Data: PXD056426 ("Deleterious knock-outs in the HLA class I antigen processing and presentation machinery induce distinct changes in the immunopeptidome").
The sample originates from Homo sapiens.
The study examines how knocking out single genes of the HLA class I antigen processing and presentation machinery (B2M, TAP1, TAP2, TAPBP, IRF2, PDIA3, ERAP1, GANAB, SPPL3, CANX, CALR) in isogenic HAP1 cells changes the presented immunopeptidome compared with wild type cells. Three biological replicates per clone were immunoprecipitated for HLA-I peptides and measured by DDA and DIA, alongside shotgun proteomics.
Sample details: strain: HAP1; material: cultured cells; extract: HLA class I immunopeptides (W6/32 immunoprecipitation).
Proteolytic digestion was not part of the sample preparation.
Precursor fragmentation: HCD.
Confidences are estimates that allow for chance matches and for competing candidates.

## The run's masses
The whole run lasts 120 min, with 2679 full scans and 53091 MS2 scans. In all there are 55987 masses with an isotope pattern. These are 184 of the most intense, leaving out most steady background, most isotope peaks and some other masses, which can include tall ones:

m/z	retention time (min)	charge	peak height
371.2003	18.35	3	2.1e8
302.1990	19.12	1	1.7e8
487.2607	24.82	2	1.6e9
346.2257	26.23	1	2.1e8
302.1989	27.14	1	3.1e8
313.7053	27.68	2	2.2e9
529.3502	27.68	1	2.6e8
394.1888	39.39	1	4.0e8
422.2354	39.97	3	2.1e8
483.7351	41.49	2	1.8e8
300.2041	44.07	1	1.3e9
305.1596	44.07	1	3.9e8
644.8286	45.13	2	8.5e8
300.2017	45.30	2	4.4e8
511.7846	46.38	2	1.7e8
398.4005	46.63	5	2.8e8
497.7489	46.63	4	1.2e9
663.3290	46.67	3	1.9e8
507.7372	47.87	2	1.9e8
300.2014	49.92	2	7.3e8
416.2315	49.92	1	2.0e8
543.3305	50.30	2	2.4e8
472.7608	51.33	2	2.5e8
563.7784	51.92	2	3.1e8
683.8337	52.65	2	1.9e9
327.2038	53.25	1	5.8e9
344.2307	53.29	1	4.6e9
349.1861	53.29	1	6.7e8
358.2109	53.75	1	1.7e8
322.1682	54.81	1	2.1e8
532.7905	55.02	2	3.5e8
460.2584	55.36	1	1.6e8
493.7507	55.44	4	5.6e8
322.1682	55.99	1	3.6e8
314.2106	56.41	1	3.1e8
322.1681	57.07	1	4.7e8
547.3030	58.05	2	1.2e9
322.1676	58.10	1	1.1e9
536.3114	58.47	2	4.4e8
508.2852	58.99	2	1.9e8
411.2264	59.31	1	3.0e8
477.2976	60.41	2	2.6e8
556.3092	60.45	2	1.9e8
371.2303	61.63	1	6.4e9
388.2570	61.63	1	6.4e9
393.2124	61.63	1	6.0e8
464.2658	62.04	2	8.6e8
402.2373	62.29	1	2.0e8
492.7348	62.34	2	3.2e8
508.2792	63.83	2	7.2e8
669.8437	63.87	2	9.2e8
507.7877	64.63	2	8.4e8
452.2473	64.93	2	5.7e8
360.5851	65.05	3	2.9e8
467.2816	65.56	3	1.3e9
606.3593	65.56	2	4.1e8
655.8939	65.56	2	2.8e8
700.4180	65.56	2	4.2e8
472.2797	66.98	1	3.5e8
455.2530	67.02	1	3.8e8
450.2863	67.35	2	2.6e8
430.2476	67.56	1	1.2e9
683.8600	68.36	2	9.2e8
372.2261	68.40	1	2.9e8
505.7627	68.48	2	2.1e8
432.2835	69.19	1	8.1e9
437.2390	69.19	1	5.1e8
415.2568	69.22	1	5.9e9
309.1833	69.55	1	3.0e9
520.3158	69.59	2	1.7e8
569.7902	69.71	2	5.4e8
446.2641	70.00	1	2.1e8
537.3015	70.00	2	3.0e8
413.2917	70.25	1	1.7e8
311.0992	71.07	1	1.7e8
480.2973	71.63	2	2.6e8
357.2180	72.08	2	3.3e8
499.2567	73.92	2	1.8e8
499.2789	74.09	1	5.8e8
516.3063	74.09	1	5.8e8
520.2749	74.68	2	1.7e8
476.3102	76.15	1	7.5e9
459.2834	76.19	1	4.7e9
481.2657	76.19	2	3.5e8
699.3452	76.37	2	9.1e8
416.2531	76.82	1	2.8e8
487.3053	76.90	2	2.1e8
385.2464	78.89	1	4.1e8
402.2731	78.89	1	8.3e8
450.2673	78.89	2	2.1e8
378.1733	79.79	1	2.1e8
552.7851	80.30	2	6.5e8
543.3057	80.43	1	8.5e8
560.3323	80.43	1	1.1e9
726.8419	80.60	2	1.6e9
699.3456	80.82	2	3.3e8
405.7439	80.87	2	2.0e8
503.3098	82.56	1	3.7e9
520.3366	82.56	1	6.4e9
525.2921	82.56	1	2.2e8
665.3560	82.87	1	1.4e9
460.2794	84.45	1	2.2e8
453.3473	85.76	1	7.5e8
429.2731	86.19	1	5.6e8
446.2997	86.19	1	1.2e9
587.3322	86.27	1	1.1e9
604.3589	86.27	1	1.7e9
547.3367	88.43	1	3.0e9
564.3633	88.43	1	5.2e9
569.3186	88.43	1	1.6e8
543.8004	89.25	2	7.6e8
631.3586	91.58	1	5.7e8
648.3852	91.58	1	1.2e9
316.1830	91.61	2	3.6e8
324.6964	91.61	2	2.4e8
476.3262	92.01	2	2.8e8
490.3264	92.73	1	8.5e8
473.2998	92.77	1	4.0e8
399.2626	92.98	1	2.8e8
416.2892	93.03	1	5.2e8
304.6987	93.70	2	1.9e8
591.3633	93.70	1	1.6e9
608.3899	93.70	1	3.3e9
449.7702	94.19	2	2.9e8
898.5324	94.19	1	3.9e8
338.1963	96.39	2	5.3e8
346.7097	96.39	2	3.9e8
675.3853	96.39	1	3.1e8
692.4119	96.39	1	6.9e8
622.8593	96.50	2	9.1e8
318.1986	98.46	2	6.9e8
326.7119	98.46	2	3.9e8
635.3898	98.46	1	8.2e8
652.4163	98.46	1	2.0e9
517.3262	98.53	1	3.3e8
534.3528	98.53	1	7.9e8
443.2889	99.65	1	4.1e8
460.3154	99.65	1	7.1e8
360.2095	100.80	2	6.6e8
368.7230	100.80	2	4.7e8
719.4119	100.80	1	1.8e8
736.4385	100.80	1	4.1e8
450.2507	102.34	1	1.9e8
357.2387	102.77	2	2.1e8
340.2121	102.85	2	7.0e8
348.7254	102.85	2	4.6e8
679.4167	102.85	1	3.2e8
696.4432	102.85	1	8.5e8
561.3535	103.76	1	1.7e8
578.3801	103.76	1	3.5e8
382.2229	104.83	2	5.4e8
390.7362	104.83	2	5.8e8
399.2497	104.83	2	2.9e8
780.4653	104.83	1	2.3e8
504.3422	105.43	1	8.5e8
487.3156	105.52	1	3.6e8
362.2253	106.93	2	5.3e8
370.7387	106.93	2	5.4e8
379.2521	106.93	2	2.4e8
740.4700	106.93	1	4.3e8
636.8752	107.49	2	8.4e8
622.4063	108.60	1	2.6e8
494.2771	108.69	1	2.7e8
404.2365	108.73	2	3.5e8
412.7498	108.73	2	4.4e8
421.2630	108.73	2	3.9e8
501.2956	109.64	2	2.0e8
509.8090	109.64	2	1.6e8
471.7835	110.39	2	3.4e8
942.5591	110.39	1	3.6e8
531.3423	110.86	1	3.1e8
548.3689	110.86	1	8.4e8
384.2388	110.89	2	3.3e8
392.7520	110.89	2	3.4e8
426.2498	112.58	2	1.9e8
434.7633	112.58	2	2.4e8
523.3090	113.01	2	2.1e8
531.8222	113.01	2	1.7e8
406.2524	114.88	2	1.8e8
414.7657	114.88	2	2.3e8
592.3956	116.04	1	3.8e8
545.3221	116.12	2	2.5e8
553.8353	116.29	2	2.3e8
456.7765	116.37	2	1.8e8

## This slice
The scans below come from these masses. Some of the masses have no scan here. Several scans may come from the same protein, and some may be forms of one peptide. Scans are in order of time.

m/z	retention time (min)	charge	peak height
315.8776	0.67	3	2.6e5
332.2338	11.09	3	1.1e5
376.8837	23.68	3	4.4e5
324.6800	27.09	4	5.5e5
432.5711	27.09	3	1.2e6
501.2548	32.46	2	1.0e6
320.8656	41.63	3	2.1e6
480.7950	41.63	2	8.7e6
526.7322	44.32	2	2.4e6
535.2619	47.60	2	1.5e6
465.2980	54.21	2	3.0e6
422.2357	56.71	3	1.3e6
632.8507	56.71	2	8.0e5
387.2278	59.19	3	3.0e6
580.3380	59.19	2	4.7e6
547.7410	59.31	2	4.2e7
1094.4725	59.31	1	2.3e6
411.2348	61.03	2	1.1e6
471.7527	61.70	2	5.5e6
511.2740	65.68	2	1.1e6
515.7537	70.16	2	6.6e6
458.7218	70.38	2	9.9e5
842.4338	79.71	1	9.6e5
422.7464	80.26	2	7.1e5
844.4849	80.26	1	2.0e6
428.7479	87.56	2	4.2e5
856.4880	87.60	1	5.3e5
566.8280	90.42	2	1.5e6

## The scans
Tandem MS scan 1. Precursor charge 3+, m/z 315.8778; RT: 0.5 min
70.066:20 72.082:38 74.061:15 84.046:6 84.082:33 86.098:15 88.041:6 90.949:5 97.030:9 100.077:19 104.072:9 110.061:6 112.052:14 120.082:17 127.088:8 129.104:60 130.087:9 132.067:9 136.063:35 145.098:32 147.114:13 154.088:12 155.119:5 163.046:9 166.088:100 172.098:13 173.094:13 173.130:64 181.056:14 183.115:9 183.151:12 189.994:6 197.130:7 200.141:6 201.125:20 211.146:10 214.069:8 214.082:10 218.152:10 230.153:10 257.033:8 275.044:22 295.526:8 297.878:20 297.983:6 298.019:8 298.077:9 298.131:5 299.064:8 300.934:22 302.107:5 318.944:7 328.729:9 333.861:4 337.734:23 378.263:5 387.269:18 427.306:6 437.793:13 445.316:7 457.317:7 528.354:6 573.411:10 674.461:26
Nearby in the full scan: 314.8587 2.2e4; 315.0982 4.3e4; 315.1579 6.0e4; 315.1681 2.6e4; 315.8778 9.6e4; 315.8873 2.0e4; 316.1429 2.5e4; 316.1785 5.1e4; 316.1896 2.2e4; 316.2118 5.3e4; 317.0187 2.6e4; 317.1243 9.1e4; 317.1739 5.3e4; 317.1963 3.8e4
Match: ATVTKKVAK
Posterior probability: 0.99
Other candidates: nothing close
Source protein: Histone H1.2 (H1-2, P16403)
Interpreted peaks: 129.10 = y1-18, 72.08 = imm(V), 84.08 = imm(K-17), 145.10 = a2, 674.46 = y6, 337.73 = y6(2+), 201.13 = y2-17, 387.27 = y7(2+), 74.06 = y1(2+), 437.79 = y8(2+), 173.09 = b2, 147.11 = y1, 573.41 = y5, 218.15 = y2, 130.09 = y1-17, 328.73 = y6-18(2+), 445.32 = y4, 457.32 = internal VTKK, 427.31 = y4-18, 200.14 = y2-18, 378.26 = y7-18(2+)

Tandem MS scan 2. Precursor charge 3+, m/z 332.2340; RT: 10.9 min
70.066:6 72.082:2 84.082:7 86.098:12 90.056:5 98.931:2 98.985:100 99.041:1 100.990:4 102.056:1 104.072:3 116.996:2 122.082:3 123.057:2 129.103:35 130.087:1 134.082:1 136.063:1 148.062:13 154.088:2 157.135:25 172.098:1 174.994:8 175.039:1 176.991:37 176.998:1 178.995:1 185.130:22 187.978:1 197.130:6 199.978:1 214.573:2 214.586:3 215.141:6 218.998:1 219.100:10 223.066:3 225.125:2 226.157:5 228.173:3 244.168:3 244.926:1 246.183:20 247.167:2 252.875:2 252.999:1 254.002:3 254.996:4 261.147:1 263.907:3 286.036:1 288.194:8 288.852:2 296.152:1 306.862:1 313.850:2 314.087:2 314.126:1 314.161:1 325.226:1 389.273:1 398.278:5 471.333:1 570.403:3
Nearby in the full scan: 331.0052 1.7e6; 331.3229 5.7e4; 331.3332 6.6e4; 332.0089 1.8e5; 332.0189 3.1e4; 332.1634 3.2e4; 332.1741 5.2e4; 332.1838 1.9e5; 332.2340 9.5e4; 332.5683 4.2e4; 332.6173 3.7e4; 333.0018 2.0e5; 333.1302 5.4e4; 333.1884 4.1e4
Match: AKPKVVKPK
Posterior probability: 0.80
Other candidates: nothing close
Source protein: Histone H1.2 (H1-2, P16403), if the peptide is right
Interpreted peaks: 129.10 = y1-18, 84.08 = imm(K-17), 70.07 = imm(P), 226.16 = y2-18, 398.28 = y7(2+), 570.40 = y5, 244.17 = y2, 72.08 = imm(V), 471.33 = y4, 130.09 = y1-17

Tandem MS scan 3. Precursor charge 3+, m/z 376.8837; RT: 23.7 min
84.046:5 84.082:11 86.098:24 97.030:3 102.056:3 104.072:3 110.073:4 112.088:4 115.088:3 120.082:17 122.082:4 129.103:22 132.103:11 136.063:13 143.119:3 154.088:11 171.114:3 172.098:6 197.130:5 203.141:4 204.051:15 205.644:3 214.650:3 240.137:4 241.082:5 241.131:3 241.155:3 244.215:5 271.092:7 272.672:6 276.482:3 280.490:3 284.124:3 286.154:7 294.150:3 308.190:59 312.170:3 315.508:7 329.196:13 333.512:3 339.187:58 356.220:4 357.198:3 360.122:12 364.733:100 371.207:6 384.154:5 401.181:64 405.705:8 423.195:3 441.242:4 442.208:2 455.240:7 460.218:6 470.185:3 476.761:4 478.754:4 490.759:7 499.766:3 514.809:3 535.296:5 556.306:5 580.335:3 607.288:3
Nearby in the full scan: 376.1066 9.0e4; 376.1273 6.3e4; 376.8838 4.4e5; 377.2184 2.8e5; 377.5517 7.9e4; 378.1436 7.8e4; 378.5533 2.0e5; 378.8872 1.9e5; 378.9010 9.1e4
Match: REDNRRVAL
Posterior probability: 0.98
Other candidates: nothing close
Source protein: Protein YIPF1 (YIPF1, Q9Y548)
Interpreted peaks: 364.73 = y6(2+), 401.18 = b3, 86.10 = imm(L/I), 132.10 = y1, 405.71 = b6-17(2+), 490.76 = b8-17(2+), 286.15 = b2, 455.24 = b7-17(2+), 371.21 = precursor-17(3+), 84.05 = imm(E-18), 384.15 = b3-17, 203.14 = y2, 356.22 = y6-17(2+), 112.09 = imm(R-17), 102.06 = imm(E)

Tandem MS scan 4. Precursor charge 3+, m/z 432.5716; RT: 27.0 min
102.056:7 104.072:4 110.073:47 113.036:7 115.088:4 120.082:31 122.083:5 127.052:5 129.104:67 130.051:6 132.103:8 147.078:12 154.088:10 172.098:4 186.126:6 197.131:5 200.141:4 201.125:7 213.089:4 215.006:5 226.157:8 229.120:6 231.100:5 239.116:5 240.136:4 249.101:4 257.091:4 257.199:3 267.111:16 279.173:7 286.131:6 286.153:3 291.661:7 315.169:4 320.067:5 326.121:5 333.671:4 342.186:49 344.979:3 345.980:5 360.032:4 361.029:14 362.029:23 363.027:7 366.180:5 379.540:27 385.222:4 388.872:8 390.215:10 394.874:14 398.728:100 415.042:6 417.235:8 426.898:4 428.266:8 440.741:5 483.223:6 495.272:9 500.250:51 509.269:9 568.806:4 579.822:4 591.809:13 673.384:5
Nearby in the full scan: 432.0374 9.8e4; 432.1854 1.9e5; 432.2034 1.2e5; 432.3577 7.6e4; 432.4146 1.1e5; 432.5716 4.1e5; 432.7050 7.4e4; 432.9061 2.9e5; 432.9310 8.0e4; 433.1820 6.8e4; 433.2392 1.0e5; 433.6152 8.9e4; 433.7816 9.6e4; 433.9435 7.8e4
Match: HEVEKTRHFL
Posterior probability: 0.99
Other candidates: nothing close
Source protein: Kinesin-like protein KIF1B (KIF1B, O60333)
Interpreted peaks: 110.07 = imm(H), 120.08 = imm(F), 267.11 = b2, 509.27 = b8(2+), 132.10 = y1, 279.17 = y2, 102.06 = imm(E), 239.12 = a2, 440.74 = b7(2+), 673.38 = y5, 366.18 = b3, 426.90 = precursor-17(3+), 249.10 = b2-18, 579.82 = y9(2+)

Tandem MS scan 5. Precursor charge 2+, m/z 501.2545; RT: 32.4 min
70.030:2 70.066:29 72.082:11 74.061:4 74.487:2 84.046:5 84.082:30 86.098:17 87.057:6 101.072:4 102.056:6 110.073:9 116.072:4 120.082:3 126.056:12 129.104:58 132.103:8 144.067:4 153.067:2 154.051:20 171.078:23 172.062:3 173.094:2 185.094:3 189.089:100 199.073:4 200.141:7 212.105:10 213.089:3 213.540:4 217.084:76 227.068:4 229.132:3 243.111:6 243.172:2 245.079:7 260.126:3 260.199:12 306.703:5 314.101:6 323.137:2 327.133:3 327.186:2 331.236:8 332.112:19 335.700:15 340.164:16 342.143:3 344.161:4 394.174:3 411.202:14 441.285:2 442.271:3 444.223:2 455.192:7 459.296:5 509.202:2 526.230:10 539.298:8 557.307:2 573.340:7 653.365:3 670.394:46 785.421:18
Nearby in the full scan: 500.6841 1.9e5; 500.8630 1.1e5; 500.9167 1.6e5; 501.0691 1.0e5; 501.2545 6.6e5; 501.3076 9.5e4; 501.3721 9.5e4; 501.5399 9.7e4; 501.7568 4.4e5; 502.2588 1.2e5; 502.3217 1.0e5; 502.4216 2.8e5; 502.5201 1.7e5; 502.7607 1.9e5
Match: SEDPNQAKL
Posterior probability: 0.99
Other candidates: nothing close
Source protein: Puromycin-sensitive aminopeptidase (NPEPPS, P55786)
Interpreted peaks: 189.09 = a2, 217.08 = b2, 670.39 = y6, 84.08 = imm(K-17), 70.07 = imm(P), 332.11 = b3, 785.42 = y7, 86.10 = imm(L/I), 340.16 = internal PNQ, 335.70 = y6(2+), 411.20 = internal PNQA, 260.20 = y2, 212.11 = internal PN, 132.10 = y1, 539.30 = internal PNQAK, 331.24 = y3, 245.08 = internal ED, 455.19 = internal DPNQ, 200.14 = internal AK, 573.34 = y5, 102.06 = imm(E), 87.06 = imm(N), 243.11 = internal NQ, 314.10 = b3-18, 84.05 = imm(E-18), 459.30 = y4, 227.07 = internal ED-18, 199.07 = b2-18, 101.07 = imm(Q), 213.09 = internal DP, 185.09 = internal DP-28, 442.27 = y4-17, 653.37 = y6-17, 327.13 = internal DPN, 327.19 = y6-17(2+), 243.17 = y2-17, 441.29 = y4-18

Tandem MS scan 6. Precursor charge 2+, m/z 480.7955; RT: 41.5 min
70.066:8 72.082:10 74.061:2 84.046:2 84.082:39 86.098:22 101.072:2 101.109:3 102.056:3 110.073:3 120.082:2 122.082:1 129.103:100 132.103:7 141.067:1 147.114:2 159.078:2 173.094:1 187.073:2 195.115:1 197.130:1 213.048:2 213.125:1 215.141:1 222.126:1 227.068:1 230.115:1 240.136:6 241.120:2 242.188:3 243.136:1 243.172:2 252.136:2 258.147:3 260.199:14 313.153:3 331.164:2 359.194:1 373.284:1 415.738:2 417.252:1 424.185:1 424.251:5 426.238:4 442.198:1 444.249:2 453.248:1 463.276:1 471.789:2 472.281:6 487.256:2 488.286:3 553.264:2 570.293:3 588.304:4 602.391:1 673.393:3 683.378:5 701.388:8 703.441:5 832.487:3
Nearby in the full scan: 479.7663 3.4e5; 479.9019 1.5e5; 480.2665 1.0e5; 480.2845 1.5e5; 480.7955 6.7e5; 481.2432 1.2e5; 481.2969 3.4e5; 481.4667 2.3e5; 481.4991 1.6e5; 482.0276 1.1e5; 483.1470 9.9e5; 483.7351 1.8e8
Match: KETGATIKL
Posterior probability: 0.99
Other candidates: nothing close
Source protein: RNA-binding protein Nova-2 (NOVA2, Q9UNW9) (or a close relative)
Interpreted peaks: 84.08 = imm(K-17), 86.10 = imm(L/I), 260.20 = y2, 701.39 = b7, 132.10 = y1, 240.14 = b2-18, 472.28 = precursor-17(2+), 683.38 = b7-18, 703.44 = y7, 588.30 = b6, 242.19 = y2-18, 570.29 = b6-18, 101.11 = a1, 673.39 = a7, 832.49 = y8, 102.06 = imm(E), 258.15 = b2, 331.16 = internal TGAT, 487.26 = b5, 84.05 = imm(E-18), 243.17 = y2-17, 471.79 = precursor-18(2+), 74.06 = imm(T), 241.12 = b2-17, 230.12 = internal TGA, 602.39 = y6, 373.28 = y3, 359.19 = b3

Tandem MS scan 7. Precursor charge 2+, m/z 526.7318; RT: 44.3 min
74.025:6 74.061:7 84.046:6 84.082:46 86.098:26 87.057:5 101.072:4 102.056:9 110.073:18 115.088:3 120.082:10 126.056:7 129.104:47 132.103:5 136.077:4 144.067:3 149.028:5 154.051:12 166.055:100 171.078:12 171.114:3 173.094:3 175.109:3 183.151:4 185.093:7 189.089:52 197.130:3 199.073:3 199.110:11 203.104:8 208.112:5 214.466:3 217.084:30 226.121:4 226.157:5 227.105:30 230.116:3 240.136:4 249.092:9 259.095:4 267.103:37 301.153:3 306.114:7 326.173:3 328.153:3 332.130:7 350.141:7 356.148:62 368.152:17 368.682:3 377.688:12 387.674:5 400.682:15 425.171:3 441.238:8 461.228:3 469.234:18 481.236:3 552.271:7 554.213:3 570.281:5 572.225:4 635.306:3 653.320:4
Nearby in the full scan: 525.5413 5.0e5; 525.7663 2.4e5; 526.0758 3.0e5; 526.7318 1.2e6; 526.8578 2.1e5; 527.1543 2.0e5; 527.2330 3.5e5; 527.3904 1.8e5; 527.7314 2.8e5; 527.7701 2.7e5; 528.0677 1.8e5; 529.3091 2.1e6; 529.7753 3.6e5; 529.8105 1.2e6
Match: SEPEEITTM[+15.9949]
Posterior probability: 0.99
Other candidates: nothing close
Source protein: Cleavage and polyadenylation specificity factor subunit 3 (CPSF3, Q9UKF6)
Interpreted peaks: 166.06 = y1, 356.15 = internal EPE, 189.09 = a2, 267.10 = y2, 217.08 = b2, 86.10 = imm(L/I), 469.23 = internal PEEI, 368.15 = y3, 249.09 = y2-18, 102.06 = imm(E), 203.10 = y2-64, 74.06 = imm(T), 350.14 = y3-18, 84.05 = imm(E-18), 570.28 = internal PEEIT, 572.23 = b5, 199.07 = b2-18, 554.21 = b5-18, 425.17 = b4-18, 481.24 = y4

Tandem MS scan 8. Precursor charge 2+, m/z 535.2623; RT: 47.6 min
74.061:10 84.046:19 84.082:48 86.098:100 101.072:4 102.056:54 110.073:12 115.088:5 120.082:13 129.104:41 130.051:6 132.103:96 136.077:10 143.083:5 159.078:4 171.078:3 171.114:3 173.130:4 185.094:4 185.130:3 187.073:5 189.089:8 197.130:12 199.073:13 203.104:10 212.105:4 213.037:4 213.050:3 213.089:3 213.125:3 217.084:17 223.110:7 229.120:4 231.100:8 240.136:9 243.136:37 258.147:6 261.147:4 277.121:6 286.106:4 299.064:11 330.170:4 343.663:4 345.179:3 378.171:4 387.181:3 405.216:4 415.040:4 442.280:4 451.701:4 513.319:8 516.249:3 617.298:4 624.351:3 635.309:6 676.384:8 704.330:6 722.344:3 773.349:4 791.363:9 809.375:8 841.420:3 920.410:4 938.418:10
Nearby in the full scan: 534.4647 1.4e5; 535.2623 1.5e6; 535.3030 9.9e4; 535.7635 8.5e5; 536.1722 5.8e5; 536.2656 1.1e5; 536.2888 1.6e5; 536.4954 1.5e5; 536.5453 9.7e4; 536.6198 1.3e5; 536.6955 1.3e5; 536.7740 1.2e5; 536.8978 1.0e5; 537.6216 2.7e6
Match: KEFETSSEL
Posterior probability: 0.99
Other candidates: nothing close
Source protein: Zinc finger protein 236 (ZNF236, Q9UL36)
Interpreted peaks: 86.10 = imm(L/I), 132.10 = y1, 102.06 = imm(E), 84.08 = imm(K-17), 243.14 = y2-18, 84.05 = imm(E-18), 217.08 = internal SE, 120.08 = imm(F), 199.07 = internal SE-18, 74.06 = imm(T), 203.10 = internal ET-28, 938.42 = b8, 791.36 = b7-18, 240.14 = b2-18, 809.38 = b7, 189.09 = internal TS, 231.10 = internal ET, 704.33 = b6-18, 258.15 = b2, 277.12 = internal EF, 635.31 = b5, 617.30 = b5-18, 920.41 = b8-18, 261.15 = y2, 405.22 = b3, 378.17 = internal FET, 330.17 = y3-18, 722.34 = b6, 213.09 = internal ET-18, 171.08 = internal TS-18, 516.25 = b4-18

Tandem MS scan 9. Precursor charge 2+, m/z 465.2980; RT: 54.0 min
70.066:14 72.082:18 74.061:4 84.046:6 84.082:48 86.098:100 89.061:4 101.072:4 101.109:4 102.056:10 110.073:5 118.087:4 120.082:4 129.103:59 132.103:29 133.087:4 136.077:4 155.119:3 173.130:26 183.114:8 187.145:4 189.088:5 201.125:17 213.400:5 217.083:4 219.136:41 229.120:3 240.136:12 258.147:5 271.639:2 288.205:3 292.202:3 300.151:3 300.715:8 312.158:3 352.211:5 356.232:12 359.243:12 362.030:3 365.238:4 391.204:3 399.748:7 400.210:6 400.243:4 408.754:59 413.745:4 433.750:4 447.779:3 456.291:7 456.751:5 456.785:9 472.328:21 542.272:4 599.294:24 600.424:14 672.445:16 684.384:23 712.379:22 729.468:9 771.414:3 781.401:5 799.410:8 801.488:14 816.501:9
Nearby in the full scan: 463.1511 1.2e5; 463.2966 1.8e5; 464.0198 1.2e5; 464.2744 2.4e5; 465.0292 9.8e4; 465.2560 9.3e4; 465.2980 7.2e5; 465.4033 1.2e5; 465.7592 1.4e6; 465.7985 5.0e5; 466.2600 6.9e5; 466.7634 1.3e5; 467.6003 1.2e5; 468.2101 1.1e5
Match: LSEKLARL
Posterior probability: 0.90
Other candidates: nothing close
Interpreted peaks: 86.10 = imm(L/I), 408.75 = y7(2+), 84.08 = imm(K-17), 132.10 = y1, 173.13 = a2, 472.33 = y4, 201.13 = b2, 600.42 = y5, 240.14 = internal EK-18, 359.24 = y3, 356.23 = y6-18(2+), 102.06 = imm(E), 456.79 = precursor-17(2+), 729.47 = y6, 816.50 = y7, 300.72 = y5(2+), 183.11 = b2-18, 399.75 = b7(2+), 456.29 = precursor-18(2+), 84.05 = imm(E-18), 258.15 = internal EK, 189.09 = internal SE-28, 217.08 = internal SE, 365.24 = y6(2+), 101.11 = imm(K), 400.24 = y7-17(2+), 312.16 = b3-18, 288.21 = y2, 292.20 = y5-17(2+)

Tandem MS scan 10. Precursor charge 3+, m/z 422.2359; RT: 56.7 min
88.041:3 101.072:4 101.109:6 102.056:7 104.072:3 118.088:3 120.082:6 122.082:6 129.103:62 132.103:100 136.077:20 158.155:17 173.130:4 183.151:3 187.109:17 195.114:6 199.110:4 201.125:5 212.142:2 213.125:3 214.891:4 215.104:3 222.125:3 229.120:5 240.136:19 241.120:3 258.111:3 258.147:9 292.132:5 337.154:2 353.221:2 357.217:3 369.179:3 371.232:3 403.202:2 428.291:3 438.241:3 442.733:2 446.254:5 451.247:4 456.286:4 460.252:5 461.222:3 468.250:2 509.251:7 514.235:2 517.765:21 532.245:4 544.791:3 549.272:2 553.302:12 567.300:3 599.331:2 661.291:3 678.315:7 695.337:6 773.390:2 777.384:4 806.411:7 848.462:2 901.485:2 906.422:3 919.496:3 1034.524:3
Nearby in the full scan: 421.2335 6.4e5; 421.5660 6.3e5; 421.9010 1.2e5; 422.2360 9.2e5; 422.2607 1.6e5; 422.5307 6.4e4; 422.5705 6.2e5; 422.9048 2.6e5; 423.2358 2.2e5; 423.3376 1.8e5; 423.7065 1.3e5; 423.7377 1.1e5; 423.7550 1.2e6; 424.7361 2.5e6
Match: KEYQEKIDVL
Posterior probability: 0.99
Other candidates: nothing close
Source protein: Leucine-rich repeat and coiled-coil domain-containing protein 1 (LRRCC1, Q9C099)
Interpreted peaks: 132.10 = y1, 517.77 = b8(2+), 136.08 = imm(Y), 240.14 = b2-18, 187.11 = internal DV-28, 258.15 = b2, 678.32 = b5, 806.41 = b6, 509.25 = b8-17(2+), 102.06 = imm(E), 101.11 = a1, 460.25 = b7(2+), 292.13 = internal YQ, 201.13 = internal ID-28, 229.12 = internal ID, 451.25 = b7-18(2+), 456.29 = internal KIDV, 532.25 = b4-17, 101.07 = imm(Q), 241.12 = b2-17, 371.23 = internal EKI, 567.30 = b9(2+), 88.04 = imm(D), 215.10 = internal DV, 1034.52 = b8, 919.50 = b7, 661.29 = b5-17, 258.11 = internal QE, 357.22 = internal KID, 549.27 = b4, 403.20 = b3-18, 901.49 = b7-18, 353.22 = internal EKI-18

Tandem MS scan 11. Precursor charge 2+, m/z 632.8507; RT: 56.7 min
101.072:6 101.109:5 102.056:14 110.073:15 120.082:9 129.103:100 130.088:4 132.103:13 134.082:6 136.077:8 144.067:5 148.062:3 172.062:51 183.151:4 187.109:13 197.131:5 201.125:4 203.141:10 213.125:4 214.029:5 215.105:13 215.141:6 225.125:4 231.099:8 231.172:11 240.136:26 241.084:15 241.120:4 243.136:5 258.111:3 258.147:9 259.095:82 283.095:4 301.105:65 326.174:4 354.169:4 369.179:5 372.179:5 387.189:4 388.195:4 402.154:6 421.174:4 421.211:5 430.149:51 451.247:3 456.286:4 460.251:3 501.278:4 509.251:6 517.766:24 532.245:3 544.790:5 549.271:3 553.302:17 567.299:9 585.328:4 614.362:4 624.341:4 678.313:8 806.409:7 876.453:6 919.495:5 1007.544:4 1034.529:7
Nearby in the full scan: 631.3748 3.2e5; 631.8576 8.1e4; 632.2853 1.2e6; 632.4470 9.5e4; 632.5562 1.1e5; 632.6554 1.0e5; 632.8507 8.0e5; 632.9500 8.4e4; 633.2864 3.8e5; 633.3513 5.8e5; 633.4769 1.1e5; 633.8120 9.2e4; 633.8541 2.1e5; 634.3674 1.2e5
Same neutral mass as scan 10, at another charge and at about the same time. The peaks in common include that scan's b5, b6, b7, b7(2+), b8, b8(2+), b9(2+) and y1.
Match: KEYQEKIDVL
Posterior probability: 0.99
Other candidates: nothing close
Source protein: Leucine-rich repeat and coiled-coil domain-containing protein 1 (LRRCC1, Q9C099)
Interpreted peaks: 240.14 = b2-18, 517.77 = b8(2+), 102.06 = imm(E), 132.10 = y1, 231.17 = y2, 567.30 = b9(2+), 258.15 = b2, 136.08 = imm(Y), 678.31 = b5, 806.41 = b6, 1034.53 = b8, 509.25 = b8-17(2+), 101.07 = imm(Q), 101.11 = a1, 919.50 = b7, 421.21 = b3, 456.29 = internal KIDV, 241.12 = b2-17, 1007.54 = y8, 421.17 = internal EYQ, 624.34 = precursor-17(2+), 460.25 = b7(2+), 532.25 = b4-17, 451.25 = b7-18(2+), 549.27 = b4

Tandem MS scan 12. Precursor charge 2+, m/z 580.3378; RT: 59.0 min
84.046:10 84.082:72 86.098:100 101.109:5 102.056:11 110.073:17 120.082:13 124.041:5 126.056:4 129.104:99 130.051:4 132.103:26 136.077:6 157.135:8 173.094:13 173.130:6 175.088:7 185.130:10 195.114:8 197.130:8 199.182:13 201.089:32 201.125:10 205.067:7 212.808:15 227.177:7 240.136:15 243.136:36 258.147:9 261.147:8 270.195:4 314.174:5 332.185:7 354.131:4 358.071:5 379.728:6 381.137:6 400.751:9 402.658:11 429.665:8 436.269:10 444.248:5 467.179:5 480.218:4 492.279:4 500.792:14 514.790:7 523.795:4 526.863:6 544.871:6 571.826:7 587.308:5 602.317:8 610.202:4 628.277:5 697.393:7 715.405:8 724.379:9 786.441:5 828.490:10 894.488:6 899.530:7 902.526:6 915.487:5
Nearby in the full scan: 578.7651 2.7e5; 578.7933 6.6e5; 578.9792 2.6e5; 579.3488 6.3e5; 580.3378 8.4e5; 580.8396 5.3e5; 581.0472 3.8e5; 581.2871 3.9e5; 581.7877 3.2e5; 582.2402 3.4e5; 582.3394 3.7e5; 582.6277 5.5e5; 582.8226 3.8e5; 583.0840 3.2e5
Match: KESEKIIAEL
Posterior probability: 0.99
Other candidates: nothing close
Source protein: Kinesin-like protein KIF1B (KIF1B, O60333)
Interpreted peaks: 86.10 = imm(L/I), 84.08 = imm(K-17), 243.14 = y2-18, 132.10 = y1, 240.14 = b2-18, 102.06 = imm(E), 828.49 = b7, 84.05 = imm(E-18), 258.15 = b2, 602.32 = b5, 715.41 = b6, 261.15 = y2, 514.79 = b9(2+), 899.53 = b8, 571.83 = precursor-17(2+), 697.39 = b6-18, 332.19 = y3, 902.53 = y8, 101.11 = a1, 314.17 = y3-18

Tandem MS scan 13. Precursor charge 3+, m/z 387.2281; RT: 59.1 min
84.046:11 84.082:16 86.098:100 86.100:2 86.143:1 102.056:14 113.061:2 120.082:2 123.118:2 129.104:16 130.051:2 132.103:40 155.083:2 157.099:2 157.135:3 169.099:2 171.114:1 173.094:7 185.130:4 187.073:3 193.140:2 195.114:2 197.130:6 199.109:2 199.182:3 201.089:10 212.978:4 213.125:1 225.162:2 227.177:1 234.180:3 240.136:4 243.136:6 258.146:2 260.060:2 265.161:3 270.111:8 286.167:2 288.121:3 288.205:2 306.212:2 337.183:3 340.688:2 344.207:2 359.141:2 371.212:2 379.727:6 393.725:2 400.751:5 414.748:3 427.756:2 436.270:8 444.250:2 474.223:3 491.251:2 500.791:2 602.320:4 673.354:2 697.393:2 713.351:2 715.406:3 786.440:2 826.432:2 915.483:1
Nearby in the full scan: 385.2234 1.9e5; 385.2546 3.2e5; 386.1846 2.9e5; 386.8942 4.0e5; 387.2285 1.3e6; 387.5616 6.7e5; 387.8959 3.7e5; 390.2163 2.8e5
Same neutral mass as scan 12, at another charge and at about the same time. The peaks in common include that scan's b2, b5, b6 and y1.
Match: KESEKIIAEL
Posterior probability: 0.99
Other candidates: nothing close
Source protein: Kinesin-like protein KIF1B (KIF1B, O60333)
Interpreted peaks: 86.10 = imm(L/I), 132.10 = y1, 84.08 = imm(K-17), 102.06 = imm(E), 84.05 = imm(E-18), 201.09 = internal AE, 173.09 = b3(2+), 243.14 = y2-18, 240.14 = b2-18, 185.13 = internal IA, 602.32 = b5, 157.14 = internal IA-28, 474.22 = b4, 414.75 = b7(2+), 199.18 = internal II-28, 715.41 = b6, 697.39 = b6-18, 258.15 = b2, 227.18 = internal II

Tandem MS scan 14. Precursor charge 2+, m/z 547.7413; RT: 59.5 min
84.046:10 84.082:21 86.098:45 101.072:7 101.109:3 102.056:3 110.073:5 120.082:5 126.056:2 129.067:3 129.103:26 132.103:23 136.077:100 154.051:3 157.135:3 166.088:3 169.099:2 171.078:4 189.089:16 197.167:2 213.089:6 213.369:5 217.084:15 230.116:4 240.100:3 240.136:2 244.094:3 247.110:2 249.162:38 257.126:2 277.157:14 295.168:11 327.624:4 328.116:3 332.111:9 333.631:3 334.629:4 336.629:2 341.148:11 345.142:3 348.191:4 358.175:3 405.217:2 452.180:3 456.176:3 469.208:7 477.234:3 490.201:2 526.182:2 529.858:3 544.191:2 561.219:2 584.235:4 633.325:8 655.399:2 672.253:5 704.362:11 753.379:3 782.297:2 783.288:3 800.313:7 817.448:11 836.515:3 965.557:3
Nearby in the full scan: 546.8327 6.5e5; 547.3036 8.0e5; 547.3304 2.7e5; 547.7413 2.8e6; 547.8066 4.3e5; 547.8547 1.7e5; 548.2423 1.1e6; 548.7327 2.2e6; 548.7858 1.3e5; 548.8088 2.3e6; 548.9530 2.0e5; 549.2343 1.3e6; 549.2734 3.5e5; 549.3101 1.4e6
Match: SEDPDQQYL
Posterior probability: 0.99
Other candidates: nothing close
Source protein: Vacuolar protein sorting-associated protein 35 (VPS35, Q96QK1)
Interpreted peaks: 136.08 = imm(Y), 86.10 = imm(L/I), 132.10 = y1, 189.09 = a2, 217.08 = b2, 277.16 = y2-18, 341.15 = internal PDQ, 295.17 = y2, 84.05 = imm(E-18), 332.11 = b3, 469.21 = internal PDQQ, 101.07 = imm(Q), 800.31 = b7, 213.09 = internal DP, 672.25 = b6, 456.18 = internal DPDQ, 328.12 = internal DPD, 783.29 = b7-17, 102.06 = imm(E), 244.09 = internal DQ, 257.13 = internal QQ, 405.22 = y3-18, 782.30 = b7-18, 544.19 = b5, 526.18 = b5-18

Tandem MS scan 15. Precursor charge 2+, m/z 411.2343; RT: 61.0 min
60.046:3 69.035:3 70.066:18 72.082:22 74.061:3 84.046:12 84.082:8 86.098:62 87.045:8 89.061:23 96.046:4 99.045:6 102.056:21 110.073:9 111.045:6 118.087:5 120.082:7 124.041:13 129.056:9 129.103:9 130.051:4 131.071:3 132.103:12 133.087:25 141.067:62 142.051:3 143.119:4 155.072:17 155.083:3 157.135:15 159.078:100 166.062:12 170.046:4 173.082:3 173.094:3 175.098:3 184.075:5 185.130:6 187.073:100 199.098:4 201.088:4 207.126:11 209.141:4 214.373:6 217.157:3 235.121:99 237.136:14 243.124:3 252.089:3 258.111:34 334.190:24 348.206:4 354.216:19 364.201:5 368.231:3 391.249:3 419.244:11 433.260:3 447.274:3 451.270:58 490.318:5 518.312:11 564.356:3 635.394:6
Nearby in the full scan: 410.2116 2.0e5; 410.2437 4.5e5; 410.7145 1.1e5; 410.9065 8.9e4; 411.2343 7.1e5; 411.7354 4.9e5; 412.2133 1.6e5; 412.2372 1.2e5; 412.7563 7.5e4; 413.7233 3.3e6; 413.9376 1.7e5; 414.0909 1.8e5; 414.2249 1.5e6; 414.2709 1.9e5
Match: GEALPHVV
Posterior probability: 0.99
Other candidates: nothing close
Source protein: Dynein axonemal assembly factor 5 (DNAAF5, Q86Y56)
Interpreted peaks: 187.07 = b2, 159.08 = a2, 235.12 = internal PH, 86.10 = imm(L/I), 451.27 = y4, 258.11 = b3, 334.19 = internal PHV, 72.08 = imm(V), 102.06 = imm(E), 354.22 = y3, 70.07 = imm(P), 157.14 = internal AL-28, 237.14 = internal HV, 84.05 = imm(E-18), 207.13 = internal PH-28, 419.24 = internal ALPH, 110.07 = imm(H), 635.39 = y6, 185.13 = internal AL, 118.09 = y1, 201.09 = internal EA, 348.21 = internal LPH, 209.14 = internal HV-28, 447.27 = internal LPHV, 564.36 = y5, 433.26 = y4-18, 217.16 = y2, 173.09 = internal EA-28

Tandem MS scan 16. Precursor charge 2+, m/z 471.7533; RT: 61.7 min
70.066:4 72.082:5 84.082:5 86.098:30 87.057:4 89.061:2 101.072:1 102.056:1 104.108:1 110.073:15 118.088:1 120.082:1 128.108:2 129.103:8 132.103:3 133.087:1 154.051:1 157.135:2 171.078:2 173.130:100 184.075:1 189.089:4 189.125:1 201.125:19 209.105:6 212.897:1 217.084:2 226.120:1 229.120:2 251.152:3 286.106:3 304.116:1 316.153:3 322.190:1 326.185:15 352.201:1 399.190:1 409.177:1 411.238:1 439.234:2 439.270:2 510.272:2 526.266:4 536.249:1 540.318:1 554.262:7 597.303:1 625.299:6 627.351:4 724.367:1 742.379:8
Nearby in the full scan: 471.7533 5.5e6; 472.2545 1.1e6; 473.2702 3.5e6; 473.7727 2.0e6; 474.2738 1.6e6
Match: SLDSTLHAV
Posterior probability: 0.99
Other candidates: nothing close
Source protein: Leucine-rich repeat and coiled-coil domain-containing protein 1 (LRRCC1, Q9C099)
Interpreted peaks: 173.13 = a2, 86.10 = imm(L/I), 201.13 = b2, 326.19 = y3, 110.07 = imm(H), 742.38 = y7, 209.11 = internal HA, 72.08 = imm(V), 189.09 = internal ST, 627.35 = y6, 251.15 = internal LH, 316.15 = b3, 286.11 = internal DST-18, 229.12 = internal LD, 439.23 = internal STLH, 439.27 = y4, 171.08 = internal ST-18, 724.37 = y7-18, 304.12 = internal DST, 540.32 = y5, 322.19 = internal LHA, 352.20 = internal TLH, 189.13 = y2, 118.09 = y1

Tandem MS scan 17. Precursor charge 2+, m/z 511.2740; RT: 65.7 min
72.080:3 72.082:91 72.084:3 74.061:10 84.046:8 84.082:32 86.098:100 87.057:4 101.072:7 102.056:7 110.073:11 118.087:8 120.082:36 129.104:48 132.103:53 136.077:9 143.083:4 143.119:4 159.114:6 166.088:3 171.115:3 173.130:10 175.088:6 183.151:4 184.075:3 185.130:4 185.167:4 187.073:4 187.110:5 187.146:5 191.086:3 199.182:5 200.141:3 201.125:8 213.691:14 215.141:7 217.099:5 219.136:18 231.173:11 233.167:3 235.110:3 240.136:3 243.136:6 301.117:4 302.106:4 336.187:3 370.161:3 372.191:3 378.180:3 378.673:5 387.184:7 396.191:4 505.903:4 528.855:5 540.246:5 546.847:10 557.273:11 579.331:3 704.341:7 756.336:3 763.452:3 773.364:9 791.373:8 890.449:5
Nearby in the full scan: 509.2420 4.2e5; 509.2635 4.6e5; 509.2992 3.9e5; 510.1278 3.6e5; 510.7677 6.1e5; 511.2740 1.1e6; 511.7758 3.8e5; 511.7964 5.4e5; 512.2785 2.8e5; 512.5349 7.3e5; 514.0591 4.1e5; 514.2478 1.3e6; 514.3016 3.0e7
Match: KQDGQFSVL
Posterior probability: 0.99
Other candidates: nothing close
Source protein: Alpha-2-HS-glycoprotein (AHSG, P12763, Bos taurus), a common contaminant
Interpreted peaks: 86.10 = imm(L/I), 132.10 = y1, 120.08 = imm(F), 84.08 = imm(K-17), 231.17 = y2, 557.27 = b5, 773.36 = b7-18, 84.05 = imm(Q-17), 791.37 = b7, 704.34 = b6, 101.07 = imm(Q), 387.18 = b7-18(2+), 540.25 = b5-17, 890.45 = b8, 301.12 = internal QDG, 396.19 = b7(2+), 372.19 = b3, 72.08 = imm(V), 240.14 = b2-17

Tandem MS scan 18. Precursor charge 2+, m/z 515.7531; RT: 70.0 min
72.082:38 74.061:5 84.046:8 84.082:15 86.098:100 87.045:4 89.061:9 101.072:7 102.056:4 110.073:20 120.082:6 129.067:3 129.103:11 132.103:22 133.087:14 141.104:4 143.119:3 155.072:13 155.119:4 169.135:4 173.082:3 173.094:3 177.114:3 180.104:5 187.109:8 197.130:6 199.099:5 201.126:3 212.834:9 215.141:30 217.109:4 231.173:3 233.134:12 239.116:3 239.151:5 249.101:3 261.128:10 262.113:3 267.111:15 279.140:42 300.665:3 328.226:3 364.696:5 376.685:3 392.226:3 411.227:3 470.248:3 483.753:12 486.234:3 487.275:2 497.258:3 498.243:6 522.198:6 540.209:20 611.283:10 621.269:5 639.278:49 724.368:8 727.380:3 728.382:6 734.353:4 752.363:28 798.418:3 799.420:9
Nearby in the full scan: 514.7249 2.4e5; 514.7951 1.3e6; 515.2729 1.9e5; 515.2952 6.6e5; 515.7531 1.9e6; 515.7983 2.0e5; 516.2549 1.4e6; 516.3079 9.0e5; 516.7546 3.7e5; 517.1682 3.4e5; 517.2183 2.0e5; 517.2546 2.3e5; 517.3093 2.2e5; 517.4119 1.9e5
Match: HEGTDVIM[+15.9949]L
Posterior probability: 0.99
Other candidates: nothing close
Source protein: AP-3 complex subunit delta-1 (AP3D1, O14617)
Interpreted peaks: 86.10 = imm(L/I), 639.28 = b6, 279.14 = y2, 72.08 = imm(V), 215.14 = y2-64, 752.36 = b7, 132.10 = y1, 110.07 = imm(H), 540.21 = b5, 267.11 = b2, 483.75 = precursor-64(2+), 611.28 = a6, 261.13 = y2-18, 724.37 = a7, 84.05 = imm(E-18), 522.20 = b5-18, 621.27 = b6-18, 74.06 = imm(T), 102.06 = imm(E), 734.35 = b7-18, 376.69 = b7(2+), 239.12 = a2, 328.23 = y3-64, 392.23 = y3, 249.10 = b2-18

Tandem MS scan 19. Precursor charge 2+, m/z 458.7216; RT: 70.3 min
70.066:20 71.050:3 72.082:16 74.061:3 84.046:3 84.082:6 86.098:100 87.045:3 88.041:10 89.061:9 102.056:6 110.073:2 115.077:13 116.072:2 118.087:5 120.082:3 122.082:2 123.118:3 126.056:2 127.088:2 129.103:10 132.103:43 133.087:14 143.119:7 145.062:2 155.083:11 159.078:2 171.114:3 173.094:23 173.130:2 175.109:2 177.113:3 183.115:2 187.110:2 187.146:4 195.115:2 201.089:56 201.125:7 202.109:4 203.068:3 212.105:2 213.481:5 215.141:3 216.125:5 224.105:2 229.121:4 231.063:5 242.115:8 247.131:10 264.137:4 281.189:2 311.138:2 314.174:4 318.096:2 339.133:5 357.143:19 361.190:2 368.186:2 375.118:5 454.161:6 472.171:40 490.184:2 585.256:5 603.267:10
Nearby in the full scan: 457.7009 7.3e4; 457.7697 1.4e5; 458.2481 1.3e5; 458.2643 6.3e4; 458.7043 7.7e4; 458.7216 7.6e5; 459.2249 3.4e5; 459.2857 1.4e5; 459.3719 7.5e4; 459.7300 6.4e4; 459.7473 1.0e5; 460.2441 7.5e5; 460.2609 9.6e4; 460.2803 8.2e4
Match: AELPGSDDL
Posterior probability: 0.98
Other candidates: nothing close
Source protein: Refilin-B (RFLNB, Q8N5W9)
Interpreted peaks: 86.10 = imm(L/I), 201.09 = b2, 132.10 = y1, 472.17 = internal PGSDD, 173.09 = a2, 70.07 = imm(P), 357.14 = internal PGSD, 155.08 = internal PG, 247.13 = y2, 88.04 = imm(D), 603.27 = y6, 242.12 = internal PGS, 102.06 = imm(E), 585.26 = y6-18, 231.06 = internal DD, 375.12 = internal GSDD, 314.17 = b3, 229.12 = y2-18, 84.05 = imm(E-18), 203.07 = internal SD, 145.06 = internal GS, 318.10 = internal SDD, 127.09 = internal PG-28, 224.11 = internal PGS-18

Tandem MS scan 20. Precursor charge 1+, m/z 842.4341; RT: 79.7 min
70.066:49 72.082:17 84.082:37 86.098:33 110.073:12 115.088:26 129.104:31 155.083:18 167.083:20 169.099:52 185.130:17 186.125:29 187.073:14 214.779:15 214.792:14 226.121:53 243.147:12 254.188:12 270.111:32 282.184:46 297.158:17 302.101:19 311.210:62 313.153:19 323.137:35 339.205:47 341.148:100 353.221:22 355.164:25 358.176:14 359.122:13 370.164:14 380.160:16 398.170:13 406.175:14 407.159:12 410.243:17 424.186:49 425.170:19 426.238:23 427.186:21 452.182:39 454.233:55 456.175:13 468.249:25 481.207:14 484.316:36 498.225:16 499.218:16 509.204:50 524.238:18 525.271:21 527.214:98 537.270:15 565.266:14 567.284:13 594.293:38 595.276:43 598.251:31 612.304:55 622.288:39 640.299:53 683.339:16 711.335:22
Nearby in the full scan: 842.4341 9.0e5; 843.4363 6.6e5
Match: GEDGPAIAI
Posterior probability: 0.99
Other candidates: nothing close
Source protein: Plastin-1 (PLS1, Q14651)
Interpreted peaks: 341.15 = internal DGPA, 527.21 = b6, 612.30 = a7, 226.12 = internal GPA, 640.30 = b7, 509.20 = b6-18, 70.07 = imm(P), 339.21 = internal GPAI, 282.18 = internal PAI, 622.29 = b7-18, 484.32 = y5, 86.10 = imm(L/I), 270.11 = internal DGP, 711.34 = b8, 353.22 = internal PAIA, 302.10 = b3, 185.13 = y2-18, 499.22 = a6, 683.34 = a8, 187.07 = b2, 359.12 = b4, 456.18 = b5

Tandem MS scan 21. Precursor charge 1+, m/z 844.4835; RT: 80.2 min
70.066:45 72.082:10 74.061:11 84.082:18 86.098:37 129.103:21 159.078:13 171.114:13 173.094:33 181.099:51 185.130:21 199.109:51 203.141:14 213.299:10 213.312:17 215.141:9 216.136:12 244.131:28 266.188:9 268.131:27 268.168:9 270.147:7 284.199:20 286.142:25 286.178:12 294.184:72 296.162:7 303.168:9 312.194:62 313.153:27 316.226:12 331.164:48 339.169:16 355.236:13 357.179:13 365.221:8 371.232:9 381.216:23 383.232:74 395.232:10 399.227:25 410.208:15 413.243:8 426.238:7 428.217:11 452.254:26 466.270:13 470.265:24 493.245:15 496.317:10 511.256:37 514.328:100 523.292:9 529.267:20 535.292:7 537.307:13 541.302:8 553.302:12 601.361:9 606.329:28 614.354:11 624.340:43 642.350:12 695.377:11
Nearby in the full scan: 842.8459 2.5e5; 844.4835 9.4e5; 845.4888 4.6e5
Match: TAASPTIAL
Posterior probability: 0.99
Other candidates: nothing close
Source protein: Protein scribble homolog (SCRIB, Q14160)
Interpreted peaks: 514.33 = y5, 383.23 = internal PTIA, 294.18 = internal PTI-18, 312.19 = internal PTI, 331.16 = b4, 70.07 = imm(P), 624.34 = b7-18, 86.10 = imm(L/I), 511.26 = b6-18, 173.09 = b2, 244.13 = b3, 313.15 = b4-18, 268.13 = internal SPT-18, 399.23 = internal SPTI, 286.14 = internal SPT, 185.13 = y2-18, 529.27 = b6, 410.21 = b5-18, 203.14 = y2, 357.18 = internal ASPT, 642.35 = b7, 316.23 = y3, 216.14 = a3, 286.18 = internal TIA, 695.38 = b8-18, 614.35 = a7, 428.22 = b5, 74.06 = a1, 496.32 = y5-18, 601.36 = y6, 303.17 = a4, 268.17 = internal TIA-18

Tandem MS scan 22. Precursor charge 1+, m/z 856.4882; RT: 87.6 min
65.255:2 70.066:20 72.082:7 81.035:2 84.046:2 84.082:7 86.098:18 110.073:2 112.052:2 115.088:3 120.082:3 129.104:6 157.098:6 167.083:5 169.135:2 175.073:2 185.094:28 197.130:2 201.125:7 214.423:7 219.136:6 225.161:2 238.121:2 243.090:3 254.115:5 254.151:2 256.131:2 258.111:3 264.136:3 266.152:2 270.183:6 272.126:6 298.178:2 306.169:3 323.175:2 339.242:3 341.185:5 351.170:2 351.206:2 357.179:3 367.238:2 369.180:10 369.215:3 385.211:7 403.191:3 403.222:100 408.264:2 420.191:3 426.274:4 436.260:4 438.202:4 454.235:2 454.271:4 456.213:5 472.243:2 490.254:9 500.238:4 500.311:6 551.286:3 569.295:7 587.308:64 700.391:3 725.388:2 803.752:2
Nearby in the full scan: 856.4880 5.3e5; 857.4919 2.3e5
Match: VGIPSPSSL
Posterior probability: 0.85
Other candidates: VGLPSPSSL 0.15
These differ only by I and L, which have the same mass.
Source protein: Protein diaphanous homolog 1 (DIAPH1, O60610) (or a close relative)
Interpreted peaks (best match): 403.22 = y4, 587.31 = y6, 185.09 = internal PS, 70.07 = imm(P), 86.10 = imm(L/I), 369.18 = internal PSPS, 490.25 = y5, 201.13 = y2-18, 569.30 = y6-18, 385.21 = y4-18, 72.08 = imm(V), 129.10 = a2, 157.10 = b2, 270.18 = b3, 272.13 = internal SPS, 219.14 = y2, 254.12 = internal SPS-18, 167.08 = internal PS-18, 456.21 = internal PSPSS, 454.27 = b5, 426.27 = a5, 436.26 = b5-18, 306.17 = y3, 339.24 = a4, 700.39 = y7, 367.24 = b4, 175.07 = internal SS, 472.24 = y5-18, 725.39 = b8, 298.18 = internal IPS

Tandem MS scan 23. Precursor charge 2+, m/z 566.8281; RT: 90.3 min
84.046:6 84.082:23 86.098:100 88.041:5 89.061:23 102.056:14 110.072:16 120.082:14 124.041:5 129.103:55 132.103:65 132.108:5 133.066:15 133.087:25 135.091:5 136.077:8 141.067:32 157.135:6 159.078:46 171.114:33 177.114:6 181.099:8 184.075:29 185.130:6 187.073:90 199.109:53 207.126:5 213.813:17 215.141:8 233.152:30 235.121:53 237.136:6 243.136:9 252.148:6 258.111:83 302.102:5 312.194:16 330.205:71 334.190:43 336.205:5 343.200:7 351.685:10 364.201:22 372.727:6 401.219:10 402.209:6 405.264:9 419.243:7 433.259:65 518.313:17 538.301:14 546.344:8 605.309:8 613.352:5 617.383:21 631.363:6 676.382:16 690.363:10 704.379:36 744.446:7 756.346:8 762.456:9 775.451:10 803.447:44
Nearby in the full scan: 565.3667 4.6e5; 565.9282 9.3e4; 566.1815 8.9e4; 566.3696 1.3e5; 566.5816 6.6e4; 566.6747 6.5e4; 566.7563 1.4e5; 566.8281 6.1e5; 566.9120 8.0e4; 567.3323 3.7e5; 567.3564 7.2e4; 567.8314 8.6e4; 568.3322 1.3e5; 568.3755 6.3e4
Relative to scan 15, the neutral mass is about 311.19 Da heavier. Recurring here: scan 15's b2 and b3. Moved by the same mass: scan 15's y4 to 762.46 (y7 here).
Match: GEALPHVVPTL
Posterior probability: 0.99
Other candidates: nothing close
Source protein: Dynein axonemal assembly factor 5 (DNAAF5, Q86Y56)
Interpreted peaks: 86.10 = imm(L/I), 187.07 = b2, 258.11 = b3, 330.21 = y3, 433.26 = internal PHVV, 132.10 = y1, 235.12 = internal PH, 199.11 = internal PT, 159.08 = a2, 803.45 = b8, 334.19 = internal PHV, 704.38 = b7, 171.11 = internal PT-28, 233.15 = y2, 110.07 = imm(H), 676.38 = a7, 312.19 = y3-18, 102.06 = imm(E), 775.45 = a8, 762.46 = y7, 605.31 = b6, 215.14 = y2-18, 181.10 = internal PT-18, 744.45 = y7-18, 419.24 = internal ALPH, 84.05 = imm(E-18), 185.13 = internal AL, 157.14 = internal AL-28, 237.14 = internal HV, 631.36 = internal PHVVPT, 372.73 = y7-18(2+), 336.21 = internal HVV, 207.13 = internal PH-28

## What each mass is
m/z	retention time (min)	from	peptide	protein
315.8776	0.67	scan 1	ATVTKKVAK	H1-2
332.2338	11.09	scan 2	AKPKVVKPK (uncertain)	H1-2, if the peptide is right
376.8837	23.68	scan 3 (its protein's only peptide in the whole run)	REDNRRVAL	YIPF1 (rests on one peptide)
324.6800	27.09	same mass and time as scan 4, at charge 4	HEVEKTRHFL	KIF1B
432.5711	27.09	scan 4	HEVEKTRHFL	KIF1B
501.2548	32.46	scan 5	SEDPNQAKL	NPEPPS
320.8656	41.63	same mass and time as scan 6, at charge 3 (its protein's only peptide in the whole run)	KETGATIKL	NOVA2 (or a close relative) (rests on one peptide)
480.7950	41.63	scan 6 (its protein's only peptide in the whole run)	KETGATIKL	NOVA2 (or a close relative) (rests on one peptide)
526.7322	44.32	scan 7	SEPEEITTM[+15.9949]	CPSF3
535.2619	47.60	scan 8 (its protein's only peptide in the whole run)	KEFETSSEL	ZNF236 (rests on one peptide)
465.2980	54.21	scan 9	LSEKLARL	-
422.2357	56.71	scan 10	KEYQEKIDVL	LRRCC1
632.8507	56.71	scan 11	KEYQEKIDVL	LRRCC1
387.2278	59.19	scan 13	KESEKIIAEL	KIF1B
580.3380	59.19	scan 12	KESEKIIAEL	KIF1B
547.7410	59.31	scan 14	SEDPDQQYL	VPS35
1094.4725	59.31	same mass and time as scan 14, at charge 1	SEDPDQQYL	VPS35
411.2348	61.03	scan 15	GEALPHVV	DNAAF5
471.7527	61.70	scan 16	SLDSTLHAV	LRRCC1
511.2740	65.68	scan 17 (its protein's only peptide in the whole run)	KQDGQFSVL	AHSG of Bos taurus, a contaminant (rests on one peptide)
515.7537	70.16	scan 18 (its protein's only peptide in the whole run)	HEGTDVIM[+15.9949]L	AP3D1 (rests on one peptide)
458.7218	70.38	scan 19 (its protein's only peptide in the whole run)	AELPGSDDL	RFLNB (rests on one peptide)
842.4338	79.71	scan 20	GEDGPAIAI	PLS1
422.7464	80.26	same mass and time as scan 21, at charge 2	TAASPTIAL	SCRIB
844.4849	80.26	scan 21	TAASPTIAL	SCRIB
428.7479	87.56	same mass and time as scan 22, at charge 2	VGIPSPSSL	DIAPH1 (or a close relative)
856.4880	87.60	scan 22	VGIPSPSSL	DIAPH1 (or a close relative)
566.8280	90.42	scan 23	GEALPHVVPTL	DNAAF5

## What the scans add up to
- Scans 4, 12 and 13: 2 peptides of Kinesin-like protein KIF1B (KIF1B, O60333). These scans cover residues 478-487 and 1503-1512 of its 1816 residues.
- Scans 10, 11 and 16: 2 peptides of Leucine-rich repeat and coiled-coil domain-containing protein 1 (LRRCC1, Q9C099). These scans cover residues 40-48 and 623-632 of its 1032 residues.
- Scans 15 and 23: 2 peptides of Dynein axonemal assembly factor 5 (DNAAF5, Q86Y56). These scans cover residues 599-609 of its 855 residues.